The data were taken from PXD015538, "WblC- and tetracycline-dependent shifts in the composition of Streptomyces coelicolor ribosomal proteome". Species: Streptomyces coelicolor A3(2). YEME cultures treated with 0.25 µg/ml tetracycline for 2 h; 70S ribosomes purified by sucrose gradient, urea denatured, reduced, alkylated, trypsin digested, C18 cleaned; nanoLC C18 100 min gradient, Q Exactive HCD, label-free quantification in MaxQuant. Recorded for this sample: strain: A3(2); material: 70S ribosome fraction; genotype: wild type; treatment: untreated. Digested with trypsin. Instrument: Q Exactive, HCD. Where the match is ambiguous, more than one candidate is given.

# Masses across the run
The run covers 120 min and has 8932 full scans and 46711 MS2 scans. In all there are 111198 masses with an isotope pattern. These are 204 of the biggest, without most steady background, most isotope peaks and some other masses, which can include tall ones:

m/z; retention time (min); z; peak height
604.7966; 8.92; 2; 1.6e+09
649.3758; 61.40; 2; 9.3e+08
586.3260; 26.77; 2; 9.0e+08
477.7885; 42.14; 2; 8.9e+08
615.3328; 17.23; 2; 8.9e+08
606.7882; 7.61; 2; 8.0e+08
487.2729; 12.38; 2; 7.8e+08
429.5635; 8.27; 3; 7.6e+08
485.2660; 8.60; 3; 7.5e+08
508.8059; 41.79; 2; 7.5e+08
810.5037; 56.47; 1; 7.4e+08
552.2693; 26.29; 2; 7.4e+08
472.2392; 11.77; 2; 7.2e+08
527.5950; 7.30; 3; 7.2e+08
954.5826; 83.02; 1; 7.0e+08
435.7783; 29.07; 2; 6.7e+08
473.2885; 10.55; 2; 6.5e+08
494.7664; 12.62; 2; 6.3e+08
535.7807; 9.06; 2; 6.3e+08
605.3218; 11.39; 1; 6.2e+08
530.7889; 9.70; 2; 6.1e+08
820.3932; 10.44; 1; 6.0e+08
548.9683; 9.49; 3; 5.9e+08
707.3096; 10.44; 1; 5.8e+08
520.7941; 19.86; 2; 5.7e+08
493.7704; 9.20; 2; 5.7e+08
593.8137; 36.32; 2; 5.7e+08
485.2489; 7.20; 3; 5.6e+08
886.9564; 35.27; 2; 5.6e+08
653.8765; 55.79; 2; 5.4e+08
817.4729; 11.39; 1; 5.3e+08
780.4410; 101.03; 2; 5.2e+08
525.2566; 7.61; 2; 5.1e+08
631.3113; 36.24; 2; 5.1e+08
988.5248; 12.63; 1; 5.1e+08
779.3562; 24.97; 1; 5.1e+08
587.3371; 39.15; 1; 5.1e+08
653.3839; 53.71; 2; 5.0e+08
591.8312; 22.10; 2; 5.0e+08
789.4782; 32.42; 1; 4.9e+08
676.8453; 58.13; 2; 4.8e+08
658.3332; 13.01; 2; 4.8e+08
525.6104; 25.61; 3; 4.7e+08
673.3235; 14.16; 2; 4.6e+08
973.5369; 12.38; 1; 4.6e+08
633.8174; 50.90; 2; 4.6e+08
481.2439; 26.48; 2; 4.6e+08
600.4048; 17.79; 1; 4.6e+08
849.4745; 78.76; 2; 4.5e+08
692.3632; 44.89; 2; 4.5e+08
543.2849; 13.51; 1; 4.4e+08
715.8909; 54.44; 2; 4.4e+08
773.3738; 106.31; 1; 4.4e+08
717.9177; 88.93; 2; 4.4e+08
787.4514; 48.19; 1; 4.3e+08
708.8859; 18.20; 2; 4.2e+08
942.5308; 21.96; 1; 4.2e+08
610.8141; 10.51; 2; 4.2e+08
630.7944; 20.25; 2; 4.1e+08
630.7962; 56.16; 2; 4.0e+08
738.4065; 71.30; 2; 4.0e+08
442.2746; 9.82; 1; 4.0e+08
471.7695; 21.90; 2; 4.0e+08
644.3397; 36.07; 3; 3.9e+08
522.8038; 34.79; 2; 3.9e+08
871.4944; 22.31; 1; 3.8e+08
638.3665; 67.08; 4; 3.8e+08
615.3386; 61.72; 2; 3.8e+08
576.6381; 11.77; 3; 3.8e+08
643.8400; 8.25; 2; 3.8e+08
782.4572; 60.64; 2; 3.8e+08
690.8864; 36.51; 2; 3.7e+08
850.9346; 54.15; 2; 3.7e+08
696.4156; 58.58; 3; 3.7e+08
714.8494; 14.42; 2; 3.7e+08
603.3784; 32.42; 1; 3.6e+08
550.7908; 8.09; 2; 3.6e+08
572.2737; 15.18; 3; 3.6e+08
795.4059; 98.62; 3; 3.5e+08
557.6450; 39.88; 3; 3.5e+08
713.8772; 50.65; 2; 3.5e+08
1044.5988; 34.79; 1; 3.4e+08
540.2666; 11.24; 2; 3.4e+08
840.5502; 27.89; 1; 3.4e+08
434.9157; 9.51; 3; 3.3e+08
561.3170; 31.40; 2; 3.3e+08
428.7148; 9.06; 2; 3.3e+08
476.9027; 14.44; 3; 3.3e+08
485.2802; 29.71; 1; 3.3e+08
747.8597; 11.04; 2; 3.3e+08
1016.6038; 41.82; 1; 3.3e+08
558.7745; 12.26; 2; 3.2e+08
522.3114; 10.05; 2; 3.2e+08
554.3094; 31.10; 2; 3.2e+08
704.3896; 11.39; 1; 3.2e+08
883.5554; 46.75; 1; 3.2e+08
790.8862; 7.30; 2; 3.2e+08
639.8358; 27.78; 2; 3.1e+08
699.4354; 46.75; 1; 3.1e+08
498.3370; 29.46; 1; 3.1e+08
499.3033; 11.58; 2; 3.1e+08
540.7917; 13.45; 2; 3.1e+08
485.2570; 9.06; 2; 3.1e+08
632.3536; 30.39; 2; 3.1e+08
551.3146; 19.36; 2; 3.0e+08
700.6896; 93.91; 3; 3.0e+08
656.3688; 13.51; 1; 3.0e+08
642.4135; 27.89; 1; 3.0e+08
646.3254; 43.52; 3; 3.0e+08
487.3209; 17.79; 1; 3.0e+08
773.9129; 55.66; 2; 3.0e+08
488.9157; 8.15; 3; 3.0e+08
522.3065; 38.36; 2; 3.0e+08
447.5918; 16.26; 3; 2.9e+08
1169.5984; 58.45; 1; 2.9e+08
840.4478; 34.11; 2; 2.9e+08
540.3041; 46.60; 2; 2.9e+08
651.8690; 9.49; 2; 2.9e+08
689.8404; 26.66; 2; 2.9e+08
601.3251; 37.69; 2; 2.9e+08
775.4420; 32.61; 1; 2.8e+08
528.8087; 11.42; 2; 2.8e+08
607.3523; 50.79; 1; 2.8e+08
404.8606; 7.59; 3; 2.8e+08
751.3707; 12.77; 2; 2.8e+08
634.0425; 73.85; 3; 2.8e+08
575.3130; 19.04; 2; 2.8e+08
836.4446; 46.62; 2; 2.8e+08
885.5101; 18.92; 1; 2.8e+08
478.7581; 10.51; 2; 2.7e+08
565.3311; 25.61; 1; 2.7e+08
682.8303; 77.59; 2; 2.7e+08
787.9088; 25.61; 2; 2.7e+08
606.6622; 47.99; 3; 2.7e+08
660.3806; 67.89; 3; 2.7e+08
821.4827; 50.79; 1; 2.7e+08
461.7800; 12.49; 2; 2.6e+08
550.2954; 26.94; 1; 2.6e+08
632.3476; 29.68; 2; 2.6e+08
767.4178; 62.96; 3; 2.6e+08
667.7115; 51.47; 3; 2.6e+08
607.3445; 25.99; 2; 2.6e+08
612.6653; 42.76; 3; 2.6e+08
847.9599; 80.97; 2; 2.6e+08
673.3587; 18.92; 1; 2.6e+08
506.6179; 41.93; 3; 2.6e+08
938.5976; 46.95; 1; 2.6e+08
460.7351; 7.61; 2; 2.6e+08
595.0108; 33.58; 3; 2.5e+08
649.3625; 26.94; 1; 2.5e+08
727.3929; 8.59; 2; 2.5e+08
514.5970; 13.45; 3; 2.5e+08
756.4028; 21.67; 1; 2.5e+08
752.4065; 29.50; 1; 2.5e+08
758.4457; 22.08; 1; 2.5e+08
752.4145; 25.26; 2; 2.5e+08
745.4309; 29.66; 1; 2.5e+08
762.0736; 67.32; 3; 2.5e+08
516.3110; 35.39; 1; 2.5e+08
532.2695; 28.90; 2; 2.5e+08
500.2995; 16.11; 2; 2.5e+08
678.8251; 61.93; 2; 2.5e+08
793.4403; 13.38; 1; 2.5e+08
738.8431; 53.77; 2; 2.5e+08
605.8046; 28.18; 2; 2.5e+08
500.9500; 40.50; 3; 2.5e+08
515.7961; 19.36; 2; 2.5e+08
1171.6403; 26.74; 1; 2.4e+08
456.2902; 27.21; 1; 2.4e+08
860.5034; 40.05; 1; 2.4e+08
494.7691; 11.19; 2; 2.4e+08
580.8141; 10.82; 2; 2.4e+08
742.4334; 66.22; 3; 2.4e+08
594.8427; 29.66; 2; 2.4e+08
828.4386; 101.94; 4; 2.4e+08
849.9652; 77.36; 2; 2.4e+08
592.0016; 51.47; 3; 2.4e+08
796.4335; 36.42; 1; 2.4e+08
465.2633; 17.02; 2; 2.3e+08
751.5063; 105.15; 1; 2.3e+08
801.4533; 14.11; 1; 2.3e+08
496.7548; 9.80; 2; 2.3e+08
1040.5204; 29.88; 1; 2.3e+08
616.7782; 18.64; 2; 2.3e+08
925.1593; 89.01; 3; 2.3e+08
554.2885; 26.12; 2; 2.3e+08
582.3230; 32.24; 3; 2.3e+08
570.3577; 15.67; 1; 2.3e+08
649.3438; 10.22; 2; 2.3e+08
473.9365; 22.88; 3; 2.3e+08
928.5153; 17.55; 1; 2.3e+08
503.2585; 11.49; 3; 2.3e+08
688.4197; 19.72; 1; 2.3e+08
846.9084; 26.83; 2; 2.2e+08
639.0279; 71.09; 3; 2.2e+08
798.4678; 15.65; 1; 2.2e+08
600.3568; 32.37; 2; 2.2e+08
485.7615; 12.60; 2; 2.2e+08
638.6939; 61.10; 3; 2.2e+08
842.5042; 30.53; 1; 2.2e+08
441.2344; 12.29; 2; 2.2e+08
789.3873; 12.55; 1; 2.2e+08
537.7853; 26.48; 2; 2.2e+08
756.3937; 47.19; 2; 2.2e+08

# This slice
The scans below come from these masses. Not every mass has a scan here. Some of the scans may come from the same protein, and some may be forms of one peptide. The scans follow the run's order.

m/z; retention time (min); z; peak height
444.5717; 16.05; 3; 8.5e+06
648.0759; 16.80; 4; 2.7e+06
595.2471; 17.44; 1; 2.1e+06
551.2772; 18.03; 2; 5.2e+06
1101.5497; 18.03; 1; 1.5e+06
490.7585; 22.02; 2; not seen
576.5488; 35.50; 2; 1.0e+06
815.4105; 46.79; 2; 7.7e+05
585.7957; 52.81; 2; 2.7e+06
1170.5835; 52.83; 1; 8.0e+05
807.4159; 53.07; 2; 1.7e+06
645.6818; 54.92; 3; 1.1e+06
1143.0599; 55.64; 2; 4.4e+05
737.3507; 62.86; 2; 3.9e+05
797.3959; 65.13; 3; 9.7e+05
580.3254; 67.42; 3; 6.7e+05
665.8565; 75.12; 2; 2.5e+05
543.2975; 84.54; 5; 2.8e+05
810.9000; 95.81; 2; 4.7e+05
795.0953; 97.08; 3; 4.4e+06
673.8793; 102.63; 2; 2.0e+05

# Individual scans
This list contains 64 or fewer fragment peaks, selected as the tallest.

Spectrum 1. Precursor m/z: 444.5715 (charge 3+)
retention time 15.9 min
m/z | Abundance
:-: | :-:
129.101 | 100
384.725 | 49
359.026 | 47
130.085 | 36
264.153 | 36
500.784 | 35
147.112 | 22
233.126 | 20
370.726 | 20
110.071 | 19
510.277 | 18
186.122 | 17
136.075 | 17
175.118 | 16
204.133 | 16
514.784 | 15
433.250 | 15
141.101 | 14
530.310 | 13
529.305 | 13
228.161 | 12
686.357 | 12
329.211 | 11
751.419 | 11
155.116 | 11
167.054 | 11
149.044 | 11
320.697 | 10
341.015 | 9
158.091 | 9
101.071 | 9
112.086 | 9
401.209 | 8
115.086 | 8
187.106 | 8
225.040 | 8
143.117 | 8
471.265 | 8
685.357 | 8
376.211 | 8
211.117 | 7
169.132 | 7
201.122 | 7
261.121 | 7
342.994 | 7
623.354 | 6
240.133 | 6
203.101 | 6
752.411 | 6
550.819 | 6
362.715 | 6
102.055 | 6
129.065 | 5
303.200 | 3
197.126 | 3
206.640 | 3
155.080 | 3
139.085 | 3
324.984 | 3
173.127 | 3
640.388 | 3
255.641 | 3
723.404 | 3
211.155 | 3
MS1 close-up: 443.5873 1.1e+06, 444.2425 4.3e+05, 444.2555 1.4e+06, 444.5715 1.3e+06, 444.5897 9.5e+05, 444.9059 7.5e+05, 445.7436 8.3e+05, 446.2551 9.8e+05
Proposed peptide: not identified

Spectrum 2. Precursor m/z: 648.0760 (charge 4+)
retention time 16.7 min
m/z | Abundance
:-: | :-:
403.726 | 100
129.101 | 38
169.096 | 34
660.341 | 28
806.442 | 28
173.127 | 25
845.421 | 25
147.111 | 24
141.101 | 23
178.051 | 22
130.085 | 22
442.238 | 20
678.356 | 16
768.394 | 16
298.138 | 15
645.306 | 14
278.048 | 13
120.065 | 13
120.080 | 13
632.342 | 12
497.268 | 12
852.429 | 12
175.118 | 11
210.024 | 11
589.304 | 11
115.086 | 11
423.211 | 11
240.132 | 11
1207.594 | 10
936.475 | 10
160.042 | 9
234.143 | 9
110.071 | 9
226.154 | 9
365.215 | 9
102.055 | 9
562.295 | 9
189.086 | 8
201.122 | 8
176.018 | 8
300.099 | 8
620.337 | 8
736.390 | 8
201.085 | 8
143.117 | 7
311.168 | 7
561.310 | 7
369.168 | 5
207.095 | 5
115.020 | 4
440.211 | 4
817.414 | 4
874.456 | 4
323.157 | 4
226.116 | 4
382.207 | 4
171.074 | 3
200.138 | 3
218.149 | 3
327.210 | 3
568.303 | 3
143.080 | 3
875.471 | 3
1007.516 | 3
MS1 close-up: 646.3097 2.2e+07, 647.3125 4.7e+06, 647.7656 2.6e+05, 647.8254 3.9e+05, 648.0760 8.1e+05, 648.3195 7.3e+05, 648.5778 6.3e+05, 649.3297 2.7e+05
Proposed peptide: SIPGFSDLAAVWDSRSPLEWDLK
ID confidence: 45%
Other possibilities: nothing close
What each peak is: 102.055 immonium E, 120.080 immonium F, 129.101 y1-H2O, 130.085 y1-NH3, 147.111 y1, 173.127 a2, 201.122 b2, 442.238 y7-NH3^2, 561.310 y4, 589.304 b6, 817.414 b8, 845.421 b16^2

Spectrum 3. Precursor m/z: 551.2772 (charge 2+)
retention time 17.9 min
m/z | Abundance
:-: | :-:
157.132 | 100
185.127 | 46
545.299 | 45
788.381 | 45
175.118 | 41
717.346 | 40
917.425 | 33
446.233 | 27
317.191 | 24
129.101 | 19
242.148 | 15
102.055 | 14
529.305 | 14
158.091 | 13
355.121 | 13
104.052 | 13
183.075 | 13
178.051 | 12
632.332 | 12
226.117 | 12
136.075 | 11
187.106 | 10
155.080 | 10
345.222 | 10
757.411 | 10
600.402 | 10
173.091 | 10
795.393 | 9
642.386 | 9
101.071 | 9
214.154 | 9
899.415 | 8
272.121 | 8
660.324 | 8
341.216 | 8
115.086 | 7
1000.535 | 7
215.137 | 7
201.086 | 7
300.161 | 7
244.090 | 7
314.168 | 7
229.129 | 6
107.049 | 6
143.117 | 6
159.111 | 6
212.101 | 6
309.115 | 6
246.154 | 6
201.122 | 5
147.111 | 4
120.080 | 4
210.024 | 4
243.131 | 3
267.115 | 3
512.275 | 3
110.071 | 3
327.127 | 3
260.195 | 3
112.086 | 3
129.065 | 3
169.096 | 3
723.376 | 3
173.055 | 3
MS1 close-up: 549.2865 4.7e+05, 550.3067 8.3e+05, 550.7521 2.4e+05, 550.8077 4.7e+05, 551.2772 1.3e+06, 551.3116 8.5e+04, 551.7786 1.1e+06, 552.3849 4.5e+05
Proposed peptide: ALEAGDVEAAR
ID confidence: 99%
Other possibilities: nothing close
What each peak is: 101.071 int. AG-CO, 102.055 immonium E, 112.086 immonium R-NH3, 129.065 int. AG, 157.132 a2, 158.091 y1-NH3, 173.055 int. GD, 173.091 int. EA-CO, 175.118 y1, 183.075 int. EA-H2O, 185.127 b2, 201.086 int. EA, 215.137 int. LE-CO, 229.129 y2-NH3, 243.131 int. LE, 244.090 int. AGD, 246.154 y2, 272.121 int. GDV, 300.161 y3-NH3, 314.168 b3, 317.191 y3, 446.233 y4, 545.299 y5, 660.324 y6, 717.346 y7, 788.381 y8, 899.415 y9-H2O, 917.425 y9
Probably mixed in: VSGVDIPREK [z=2] - 147.111 y1, 187.106 b2, 529.305 y4, 642.386 y5, 757.411 y6, 1000.535 y9

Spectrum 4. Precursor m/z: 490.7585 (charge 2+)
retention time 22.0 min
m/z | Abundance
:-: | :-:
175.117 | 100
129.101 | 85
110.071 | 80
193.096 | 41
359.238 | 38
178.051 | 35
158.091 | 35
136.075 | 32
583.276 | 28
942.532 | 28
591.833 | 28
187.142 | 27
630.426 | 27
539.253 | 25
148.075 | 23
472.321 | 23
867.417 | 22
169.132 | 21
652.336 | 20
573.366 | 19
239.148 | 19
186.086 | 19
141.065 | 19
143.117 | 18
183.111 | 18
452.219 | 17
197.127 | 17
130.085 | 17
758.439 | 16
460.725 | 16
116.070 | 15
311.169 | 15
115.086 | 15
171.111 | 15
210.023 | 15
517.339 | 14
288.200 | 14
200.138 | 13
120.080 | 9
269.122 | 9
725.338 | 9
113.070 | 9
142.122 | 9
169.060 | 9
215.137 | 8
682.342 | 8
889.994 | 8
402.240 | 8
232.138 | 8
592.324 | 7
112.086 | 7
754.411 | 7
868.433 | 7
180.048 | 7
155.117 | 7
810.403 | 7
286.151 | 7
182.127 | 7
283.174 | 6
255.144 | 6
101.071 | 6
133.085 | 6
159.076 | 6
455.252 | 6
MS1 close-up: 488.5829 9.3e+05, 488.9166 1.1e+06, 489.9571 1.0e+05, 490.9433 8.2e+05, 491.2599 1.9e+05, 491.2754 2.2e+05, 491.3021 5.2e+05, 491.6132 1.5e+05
Proposed peptide: LGGTLSYGGR
ID confidence: 99%
Other possibilities: nothing close
What each peak is: 112.086 immonium R-NH3, 136.075 immonium Y, 143.117 a2, 158.091 y1-NH3, 171.111 b2, 175.117 y1, 200.138 a3, 232.138 y2, 311.169 b4-H2O, 452.219 y4, 539.253 y5, 652.336 y6, 810.403 y8, 867.417 y9

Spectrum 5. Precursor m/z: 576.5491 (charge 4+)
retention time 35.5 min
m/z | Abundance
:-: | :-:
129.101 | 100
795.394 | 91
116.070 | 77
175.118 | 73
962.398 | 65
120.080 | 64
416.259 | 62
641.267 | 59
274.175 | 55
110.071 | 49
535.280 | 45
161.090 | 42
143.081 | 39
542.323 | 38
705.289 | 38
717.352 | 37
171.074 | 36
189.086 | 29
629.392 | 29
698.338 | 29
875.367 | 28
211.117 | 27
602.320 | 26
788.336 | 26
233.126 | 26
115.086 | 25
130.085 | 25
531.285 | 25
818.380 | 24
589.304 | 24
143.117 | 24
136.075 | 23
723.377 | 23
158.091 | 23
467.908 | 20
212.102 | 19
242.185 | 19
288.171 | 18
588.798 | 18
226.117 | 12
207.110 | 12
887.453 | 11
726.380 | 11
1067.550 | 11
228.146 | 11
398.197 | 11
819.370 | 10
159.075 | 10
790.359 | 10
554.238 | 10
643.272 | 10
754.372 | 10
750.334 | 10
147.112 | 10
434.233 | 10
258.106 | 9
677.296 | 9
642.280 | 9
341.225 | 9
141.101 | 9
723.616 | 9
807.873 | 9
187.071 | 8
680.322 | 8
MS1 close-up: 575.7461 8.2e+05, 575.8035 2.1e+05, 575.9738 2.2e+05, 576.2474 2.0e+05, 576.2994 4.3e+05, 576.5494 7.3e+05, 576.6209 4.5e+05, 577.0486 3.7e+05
Proposed peptide: ARLPHLC[Carbamidomethyl]GRDPQALDADGIAR picked at isotope +1
ID confidence: 99%
Other possibilities: nothing close
What each peak is: 110.071 immonium H, 158.091 y1-NH3, 175.118 y1, 211.117 b2-NH3, 228.146 b2, 288.171 b5^2, 341.225 b3, 416.259 y4, 467.908 b12^3, 531.285 y5, 588.798 b10^2, 589.304 b10^2 13C, 602.320 y6, 717.352 y7, 807.873 y15^2, 887.453 b8-H2O

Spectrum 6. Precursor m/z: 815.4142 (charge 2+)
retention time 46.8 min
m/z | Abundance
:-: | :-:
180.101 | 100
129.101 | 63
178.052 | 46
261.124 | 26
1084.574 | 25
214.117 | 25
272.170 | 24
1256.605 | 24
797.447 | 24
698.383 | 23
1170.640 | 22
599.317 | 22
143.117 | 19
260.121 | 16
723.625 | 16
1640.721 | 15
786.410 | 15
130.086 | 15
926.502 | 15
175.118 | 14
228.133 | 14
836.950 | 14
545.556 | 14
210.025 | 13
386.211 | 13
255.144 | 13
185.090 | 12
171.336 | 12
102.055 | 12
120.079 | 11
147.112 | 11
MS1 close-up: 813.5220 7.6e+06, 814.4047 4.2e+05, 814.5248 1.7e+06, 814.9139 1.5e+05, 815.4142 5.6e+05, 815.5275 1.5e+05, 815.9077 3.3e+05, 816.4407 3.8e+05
Proposed peptide: LM[Oxidation]LGDGTEVVGGVNPR
ID confidence: 99%
Other possibilities: nothing close
What each peak is: 102.055 immonium E, 175.118 y1, 214.117 int. VGG, 255.144 y2-NH3, 261.124 b2, 272.170 y2, 386.211 y3, 599.317 y6, 698.383 y7, 797.447 y8, 926.502 y9, 1084.574 y11, 1256.605 y13

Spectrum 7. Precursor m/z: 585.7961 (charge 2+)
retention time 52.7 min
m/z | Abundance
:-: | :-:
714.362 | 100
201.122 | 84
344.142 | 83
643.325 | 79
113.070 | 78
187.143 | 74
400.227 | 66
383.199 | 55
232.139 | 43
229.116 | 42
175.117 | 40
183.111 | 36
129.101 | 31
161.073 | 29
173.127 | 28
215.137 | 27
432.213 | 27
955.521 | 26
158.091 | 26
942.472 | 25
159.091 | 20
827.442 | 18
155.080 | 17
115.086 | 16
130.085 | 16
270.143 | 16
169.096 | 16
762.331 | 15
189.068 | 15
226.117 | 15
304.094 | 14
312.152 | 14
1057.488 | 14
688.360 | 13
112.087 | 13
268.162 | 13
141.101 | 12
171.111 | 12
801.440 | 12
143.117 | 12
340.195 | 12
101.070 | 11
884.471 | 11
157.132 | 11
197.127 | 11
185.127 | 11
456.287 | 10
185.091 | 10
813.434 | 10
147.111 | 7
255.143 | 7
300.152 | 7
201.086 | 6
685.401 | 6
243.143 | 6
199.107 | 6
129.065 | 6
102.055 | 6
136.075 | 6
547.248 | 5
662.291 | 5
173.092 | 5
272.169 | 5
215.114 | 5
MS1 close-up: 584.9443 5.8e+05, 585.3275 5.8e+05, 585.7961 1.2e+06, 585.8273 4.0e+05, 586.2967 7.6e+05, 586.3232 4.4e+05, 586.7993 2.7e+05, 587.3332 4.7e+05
Proposed peptide: LDDLAGWPGAR
ID confidence: 99%
Other possibilities: nothing close
What each peak is: 101.070 int. AG-CO, 112.087 immonium R-NH3, 129.065 int. AG, 155.080 int. PG, 157.132 int. LA-CO, 158.091 y1-NH3, 159.091 immonium W, 175.117 y1, 185.127 int. LA, 201.122 a2, 226.117 int. PGA, 229.116 b2, 300.152 int. DLA, 344.142 b3, 383.199 y4-NH3, 400.227 y4, 643.325 y6, 714.362 y7, 827.442 y8, 942.472 y9, 1057.488 y10

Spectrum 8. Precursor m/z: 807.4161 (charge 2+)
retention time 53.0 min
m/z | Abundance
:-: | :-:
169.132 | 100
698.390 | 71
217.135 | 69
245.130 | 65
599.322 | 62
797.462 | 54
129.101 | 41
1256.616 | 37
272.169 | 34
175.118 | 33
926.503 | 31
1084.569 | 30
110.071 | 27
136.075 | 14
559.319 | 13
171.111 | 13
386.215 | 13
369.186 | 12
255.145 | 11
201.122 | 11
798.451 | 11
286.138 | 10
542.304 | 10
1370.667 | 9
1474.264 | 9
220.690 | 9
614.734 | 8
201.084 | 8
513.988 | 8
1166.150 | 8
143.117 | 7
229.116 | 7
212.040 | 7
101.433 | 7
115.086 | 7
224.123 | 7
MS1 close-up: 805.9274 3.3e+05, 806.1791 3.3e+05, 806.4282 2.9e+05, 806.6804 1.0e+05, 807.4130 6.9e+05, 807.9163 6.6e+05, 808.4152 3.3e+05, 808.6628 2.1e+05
Against scan 6, the neutral mass is about 16.00 Da lighter. The peaks in common include scan 6's y2, y3, y6, y7, y8, y9, y11 and y13. Shifted by that mass: scan 6's b2 to 245.130.
Proposed peptide: LMLGDGTEVVGGVNPR
ID confidence: 99%
Other possibilities: nothing close
What each peak is: 143.117 int. LG-CO, 171.111 int. LG, 175.118 y1, 201.122 int. EV-CO, 217.135 a2, 229.116 int. EV, 245.130 b2, 255.145 y2-NH3, 272.169 y2, 286.138 int. LGD, 369.186 y3-NH3, 386.215 y3, 542.304 y5, 599.322 y6, 698.390 y7, 797.462 y8, 926.503 y9, 1084.569 y11, 1256.616 y13

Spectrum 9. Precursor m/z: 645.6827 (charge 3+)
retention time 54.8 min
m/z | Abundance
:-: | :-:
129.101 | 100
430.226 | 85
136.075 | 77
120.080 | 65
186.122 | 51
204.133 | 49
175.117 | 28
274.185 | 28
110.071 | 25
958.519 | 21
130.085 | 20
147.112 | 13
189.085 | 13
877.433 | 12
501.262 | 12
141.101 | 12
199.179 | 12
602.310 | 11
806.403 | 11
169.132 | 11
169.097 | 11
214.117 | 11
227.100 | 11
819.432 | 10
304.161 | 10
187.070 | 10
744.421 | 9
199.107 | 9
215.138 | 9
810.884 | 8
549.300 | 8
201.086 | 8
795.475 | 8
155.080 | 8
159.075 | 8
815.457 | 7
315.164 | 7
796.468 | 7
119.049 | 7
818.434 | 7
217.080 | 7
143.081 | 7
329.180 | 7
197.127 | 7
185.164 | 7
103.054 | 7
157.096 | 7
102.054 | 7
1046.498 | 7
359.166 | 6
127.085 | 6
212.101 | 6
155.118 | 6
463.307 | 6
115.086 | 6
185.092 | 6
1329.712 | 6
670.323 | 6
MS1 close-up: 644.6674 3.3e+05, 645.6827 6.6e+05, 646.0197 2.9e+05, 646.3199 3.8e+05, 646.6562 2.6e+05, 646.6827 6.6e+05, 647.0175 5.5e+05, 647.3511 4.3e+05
Proposed peptide: NVTKPVVGYVAGFTAPEGK picked at isotope +1
ID confidence: 99%
Other possibilities: nothing close
What each peak is: 102.054 immonium E, 120.080 immonium F, 129.101 y1-H2O, 130.085 y1-NH3, 136.075 immonium Y, 141.101 int. AP-CO, 147.112 y1, 157.096 int. VG, 159.075 int. EG-CO, 169.097 int. AP, 169.132 int. PV-CO, 186.122 a2, 187.070 int. EG, 197.127 int. PV, 199.107 int. PE-CO, 204.133 y2, 214.117 b2, 227.100 int. PE, 315.164 b3, 430.226 y4, 501.262 y5, 602.310 y6, 806.403 y8, 877.433 y9, 958.519 b9

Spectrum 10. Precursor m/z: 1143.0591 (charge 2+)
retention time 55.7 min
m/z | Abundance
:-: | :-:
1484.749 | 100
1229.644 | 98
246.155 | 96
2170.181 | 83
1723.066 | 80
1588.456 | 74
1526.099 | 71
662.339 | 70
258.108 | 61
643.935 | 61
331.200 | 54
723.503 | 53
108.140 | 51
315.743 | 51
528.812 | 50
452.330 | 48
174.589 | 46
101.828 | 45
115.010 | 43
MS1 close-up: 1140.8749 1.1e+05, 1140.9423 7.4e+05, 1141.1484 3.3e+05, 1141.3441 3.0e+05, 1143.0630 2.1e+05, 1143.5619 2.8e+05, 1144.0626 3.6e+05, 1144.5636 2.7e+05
Proposed peptide: VIGEAESDPGTPGSNLVTSIDAR
ID confidence: 60%
Other possibilities: nothing close
What each peak is: 246.155 y2, 258.108 int. GEA, 662.339 y6, 1229.644 y12, 1484.749 y15

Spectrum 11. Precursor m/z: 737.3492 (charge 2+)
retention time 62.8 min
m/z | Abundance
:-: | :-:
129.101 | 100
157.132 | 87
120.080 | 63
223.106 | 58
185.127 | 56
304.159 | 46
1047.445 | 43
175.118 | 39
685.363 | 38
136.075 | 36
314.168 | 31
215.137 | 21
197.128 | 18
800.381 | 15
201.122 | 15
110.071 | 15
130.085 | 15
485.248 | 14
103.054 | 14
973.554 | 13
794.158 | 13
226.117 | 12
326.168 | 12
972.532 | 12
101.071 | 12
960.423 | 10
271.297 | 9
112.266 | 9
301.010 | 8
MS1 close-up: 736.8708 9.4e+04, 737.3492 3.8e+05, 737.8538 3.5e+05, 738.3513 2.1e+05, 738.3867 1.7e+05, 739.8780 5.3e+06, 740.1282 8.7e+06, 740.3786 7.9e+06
Proposed peptide: ALELSC[Carbamidomethyl]DTVFYR
ID confidence: 99%
Other possibilities: nothing close
What each peak is: 120.080 immonium F, 136.075 immonium Y, 157.132 a2, 175.118 y1, 185.127 b2, 201.122 int. LS, 314.168 b3, 485.248 y3, 685.363 y5, 800.381 y6, 960.423 y7, 1047.445 y8

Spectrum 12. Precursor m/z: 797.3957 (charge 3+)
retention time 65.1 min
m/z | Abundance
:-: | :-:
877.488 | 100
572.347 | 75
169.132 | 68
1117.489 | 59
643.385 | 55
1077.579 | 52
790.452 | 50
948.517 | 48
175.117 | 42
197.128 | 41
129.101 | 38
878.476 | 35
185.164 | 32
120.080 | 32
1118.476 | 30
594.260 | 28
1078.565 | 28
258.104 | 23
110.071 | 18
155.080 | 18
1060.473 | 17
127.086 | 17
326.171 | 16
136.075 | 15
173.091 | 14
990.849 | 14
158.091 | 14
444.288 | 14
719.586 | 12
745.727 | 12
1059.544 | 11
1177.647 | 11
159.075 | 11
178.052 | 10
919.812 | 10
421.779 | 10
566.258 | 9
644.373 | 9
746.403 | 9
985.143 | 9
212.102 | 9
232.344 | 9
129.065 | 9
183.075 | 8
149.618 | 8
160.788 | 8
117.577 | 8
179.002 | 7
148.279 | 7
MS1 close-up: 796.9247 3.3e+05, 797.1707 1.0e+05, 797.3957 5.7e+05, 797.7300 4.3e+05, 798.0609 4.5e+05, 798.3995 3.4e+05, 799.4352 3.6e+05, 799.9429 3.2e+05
Proposed peptide: ADAAQHPSPNAGPVEASFAGALGVR
ID confidence: 99%
Other possibilities: nothing close
What each peak is: 110.071 immonium H, 120.080 immonium F, 127.086 int. GP-CO, 129.065 int. AG, 155.080 int. GP, 158.091 y1-NH3, 159.075 a2, 169.132 int. PV-CO, 175.117 y1, 197.128 int. PV, 212.102 int. PN, 258.104 b3, 326.171 int. PVE, 444.288 y4, 572.347 y6, 594.260 b6, 643.385 y7, 790.452 y8, 877.488 y9, 948.517 y10, 1059.544 y11-H2O, 1060.473 b11, 1117.489 b12

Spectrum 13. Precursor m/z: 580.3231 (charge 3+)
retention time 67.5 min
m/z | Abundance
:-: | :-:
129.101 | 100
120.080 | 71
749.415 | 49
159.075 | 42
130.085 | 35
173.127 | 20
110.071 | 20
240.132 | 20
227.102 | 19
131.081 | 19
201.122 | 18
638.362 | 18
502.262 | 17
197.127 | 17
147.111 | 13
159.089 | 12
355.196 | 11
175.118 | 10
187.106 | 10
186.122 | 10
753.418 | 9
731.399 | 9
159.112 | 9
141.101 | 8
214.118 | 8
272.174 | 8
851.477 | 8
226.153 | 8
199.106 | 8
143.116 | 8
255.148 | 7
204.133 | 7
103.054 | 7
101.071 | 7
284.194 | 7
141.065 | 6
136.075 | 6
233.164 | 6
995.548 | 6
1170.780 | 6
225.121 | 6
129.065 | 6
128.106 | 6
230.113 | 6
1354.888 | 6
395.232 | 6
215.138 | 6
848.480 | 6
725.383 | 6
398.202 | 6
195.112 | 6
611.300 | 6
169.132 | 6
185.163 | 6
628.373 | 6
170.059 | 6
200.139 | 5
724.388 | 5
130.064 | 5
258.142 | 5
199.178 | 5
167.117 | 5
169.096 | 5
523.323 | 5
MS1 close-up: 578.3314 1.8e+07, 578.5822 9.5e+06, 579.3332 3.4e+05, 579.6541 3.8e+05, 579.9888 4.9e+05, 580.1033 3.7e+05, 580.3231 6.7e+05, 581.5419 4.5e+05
Proposed peptide: TGANVSVIFVPEKFTK picked at isotope +2
ID confidence: 99%
Other possibilities: nothing close
What each peak is: 120.080 immonium F, 129.101 y1-H2O, 130.085 y1-NH3, 131.081 a2, 141.065 b2-H2O, 147.111 y1, 159.075 b2, 230.113 b3, 355.196 int. PEK, 395.232 y3, 502.262 int. PEKF, 523.323 y4, 724.388 b8-H2O, 725.383 b8-NH3, 731.399 y6-H2O, 749.415 y6, 848.480 y7, 995.548 y8

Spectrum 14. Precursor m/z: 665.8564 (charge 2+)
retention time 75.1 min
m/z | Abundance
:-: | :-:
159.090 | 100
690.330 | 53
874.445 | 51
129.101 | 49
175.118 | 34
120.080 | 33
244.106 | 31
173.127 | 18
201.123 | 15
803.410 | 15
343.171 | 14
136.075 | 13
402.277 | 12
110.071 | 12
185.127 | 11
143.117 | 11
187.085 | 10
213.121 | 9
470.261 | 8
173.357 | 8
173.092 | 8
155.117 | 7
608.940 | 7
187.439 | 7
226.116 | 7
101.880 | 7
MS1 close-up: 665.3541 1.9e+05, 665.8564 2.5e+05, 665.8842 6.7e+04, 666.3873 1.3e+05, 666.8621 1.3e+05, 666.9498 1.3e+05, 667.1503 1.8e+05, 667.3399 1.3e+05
Proposed peptide: VGWLALGVC[Carbamidomethyl]AGAR picked at isotope +1
ID confidence: 90%
Other possibilities: nothing close
What each peak is: 129.101 a2, 159.090 immonium W, 175.118 y1, 185.127 int. LA, 244.106 int. GW, 343.171 b3, 690.330 y7, 803.410 y8, 874.445 y9

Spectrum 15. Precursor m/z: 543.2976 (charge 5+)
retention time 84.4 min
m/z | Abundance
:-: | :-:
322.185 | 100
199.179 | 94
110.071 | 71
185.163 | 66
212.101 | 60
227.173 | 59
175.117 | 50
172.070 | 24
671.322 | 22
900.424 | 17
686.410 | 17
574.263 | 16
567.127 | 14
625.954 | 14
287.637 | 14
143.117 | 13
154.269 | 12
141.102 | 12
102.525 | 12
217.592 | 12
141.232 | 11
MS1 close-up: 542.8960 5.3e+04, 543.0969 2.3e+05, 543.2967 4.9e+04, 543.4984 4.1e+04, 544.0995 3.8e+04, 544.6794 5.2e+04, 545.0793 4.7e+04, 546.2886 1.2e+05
Proposed peptide: LLLVAPNIVHVERELDVEPHDFR picked at isotope +2
ID confidence: 60%
Other possibilities: nothing close
What each peak is: 110.071 immonium H, 175.117 y1, 199.179 a2, 212.101 int. PN, 227.173 b2, 287.637 y4^2, 322.185 y2, 574.263 y4, 671.322 y5

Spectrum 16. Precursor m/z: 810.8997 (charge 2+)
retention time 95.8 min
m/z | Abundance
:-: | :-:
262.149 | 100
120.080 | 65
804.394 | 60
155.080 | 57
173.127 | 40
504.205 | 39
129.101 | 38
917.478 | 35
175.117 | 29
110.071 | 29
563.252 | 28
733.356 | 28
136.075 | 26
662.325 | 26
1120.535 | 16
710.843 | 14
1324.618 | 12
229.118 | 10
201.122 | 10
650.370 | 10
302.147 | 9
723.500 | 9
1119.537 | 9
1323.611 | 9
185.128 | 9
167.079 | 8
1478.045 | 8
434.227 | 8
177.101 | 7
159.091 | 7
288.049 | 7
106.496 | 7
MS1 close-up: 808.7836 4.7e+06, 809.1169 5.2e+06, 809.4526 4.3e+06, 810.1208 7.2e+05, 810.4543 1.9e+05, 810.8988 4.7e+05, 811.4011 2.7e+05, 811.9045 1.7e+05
Proposed peptide: SIPGFSDLAAVWDSR
ID confidence: 99%
Other possibilities: nothing close
What each peak is: 120.080 immonium F, 155.080 int. PG, 159.091 immonium W, 173.127 a2, 175.117 y1, 185.128 int. LA, 201.122 b2, 229.118 int. DL, 262.149 y2, 302.147 int. PGF, 504.205 int. PGFSD, 563.252 y4, 662.325 y5, 710.843 y13^2, 733.356 y6, 804.394 y7, 917.478 y8, 1119.537 y10, 1323.611 y12, 1324.618 y12 13C

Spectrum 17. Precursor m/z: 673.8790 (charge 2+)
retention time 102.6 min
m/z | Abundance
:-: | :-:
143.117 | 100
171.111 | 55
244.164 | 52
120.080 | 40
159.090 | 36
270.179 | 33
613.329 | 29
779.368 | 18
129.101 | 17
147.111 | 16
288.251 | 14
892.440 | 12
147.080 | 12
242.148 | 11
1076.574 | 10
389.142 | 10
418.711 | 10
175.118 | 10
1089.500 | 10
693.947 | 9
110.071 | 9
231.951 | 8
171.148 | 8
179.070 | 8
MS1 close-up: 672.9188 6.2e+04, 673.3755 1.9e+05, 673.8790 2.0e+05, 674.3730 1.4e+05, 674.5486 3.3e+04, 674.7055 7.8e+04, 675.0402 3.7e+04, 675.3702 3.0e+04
Proposed peptide: GIVALLSDWFPK picked at isotope +1
ID confidence: 99%
Other possibilities: nothing close
What each peak is: 120.080 immonium F, 129.101 y1-H2O, 143.117 a2, 147.111 y1, 159.090 immonium W, 171.111 b2, 244.164 y2, 270.179 b3, 389.142 int. SDW, 779.368 y6, 892.440 y7, 1076.574 y9

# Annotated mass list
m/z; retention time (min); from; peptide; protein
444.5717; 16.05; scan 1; no label; -
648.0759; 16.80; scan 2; SIPGFSDLAAVWDSRSPLEWDLK (only a guess); inhA, if the peptide is right
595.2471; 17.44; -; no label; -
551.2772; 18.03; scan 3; ALEAGDVEAAR; cobD
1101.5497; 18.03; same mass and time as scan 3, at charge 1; ALEAGDVEAAR; cobD
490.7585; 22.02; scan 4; LGGTLSYGGR; cobD
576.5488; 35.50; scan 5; ARLPHLC[Carbamidomethyl]GRDPQALDADGIAR picked at isotope +1; cobD
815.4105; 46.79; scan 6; LM[Oxidation]LGDGTEVVGGVNPR; sucD
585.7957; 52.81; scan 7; LDDLAGWPGAR; cobD
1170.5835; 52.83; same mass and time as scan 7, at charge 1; LDDLAGWPGAR; cobD
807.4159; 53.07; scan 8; LMLGDGTEVVGGVNPR; sucD
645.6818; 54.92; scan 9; NVTKPVVGYVAGFTAPEGK picked at isotope +1; sucD
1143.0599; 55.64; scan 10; VIGEAESDPGTPGSNLVTSIDAR (uncertain); pbp2, if the peptide is right
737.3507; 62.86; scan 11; ALELSC[Carbamidomethyl]DTVFYR; pbp2
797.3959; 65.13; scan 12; ADAAQHPSPNAGPVEASFAGALGVR; cobD
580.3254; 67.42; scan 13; TGANVSVIFVPEKFTK picked at isotope +2; sucD
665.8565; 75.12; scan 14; VGWLALGVC[Carbamidomethyl]AGAR picked at isotope +1; cobD
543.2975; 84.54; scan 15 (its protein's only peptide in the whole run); LLLVAPNIVHVERELDVEPHDFR picked at isotope +2 (uncertain); Zinc-dependent metalloprotease (Q9X8I7), if the peptide is right (rests on one peptide)
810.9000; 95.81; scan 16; SIPGFSDLAAVWDSR; inhA
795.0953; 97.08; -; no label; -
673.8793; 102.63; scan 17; GIVALLSDWFPK picked at isotope +1; inhA

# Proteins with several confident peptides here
- Scans 3, 4, 5, 7, 12 and 14: 6 peptides of Cobalamin biosynthesis protein CobD (cobD, Q9RJ21). These scans cover residues 108-139, 198-208, 230-264 and 296-308 of its 327 residues.
- Scans 6, 8, 9 and 13: 3 peptides of Succinate--CoA ligase [ADP-forming] subunit alpha (sucD, Q9KY55). These scans cover residues 27-42, 68-83 and 229-247 of its 294 residues.
- Scans 16 and 17: 2 peptides of Enoyl-[acyl-carrier-protein] reductase [NADH] (inhA, Q9S275). These scans cover residues 197-211 and 227-238 of its 255 residues. Scan 2 may belong here too.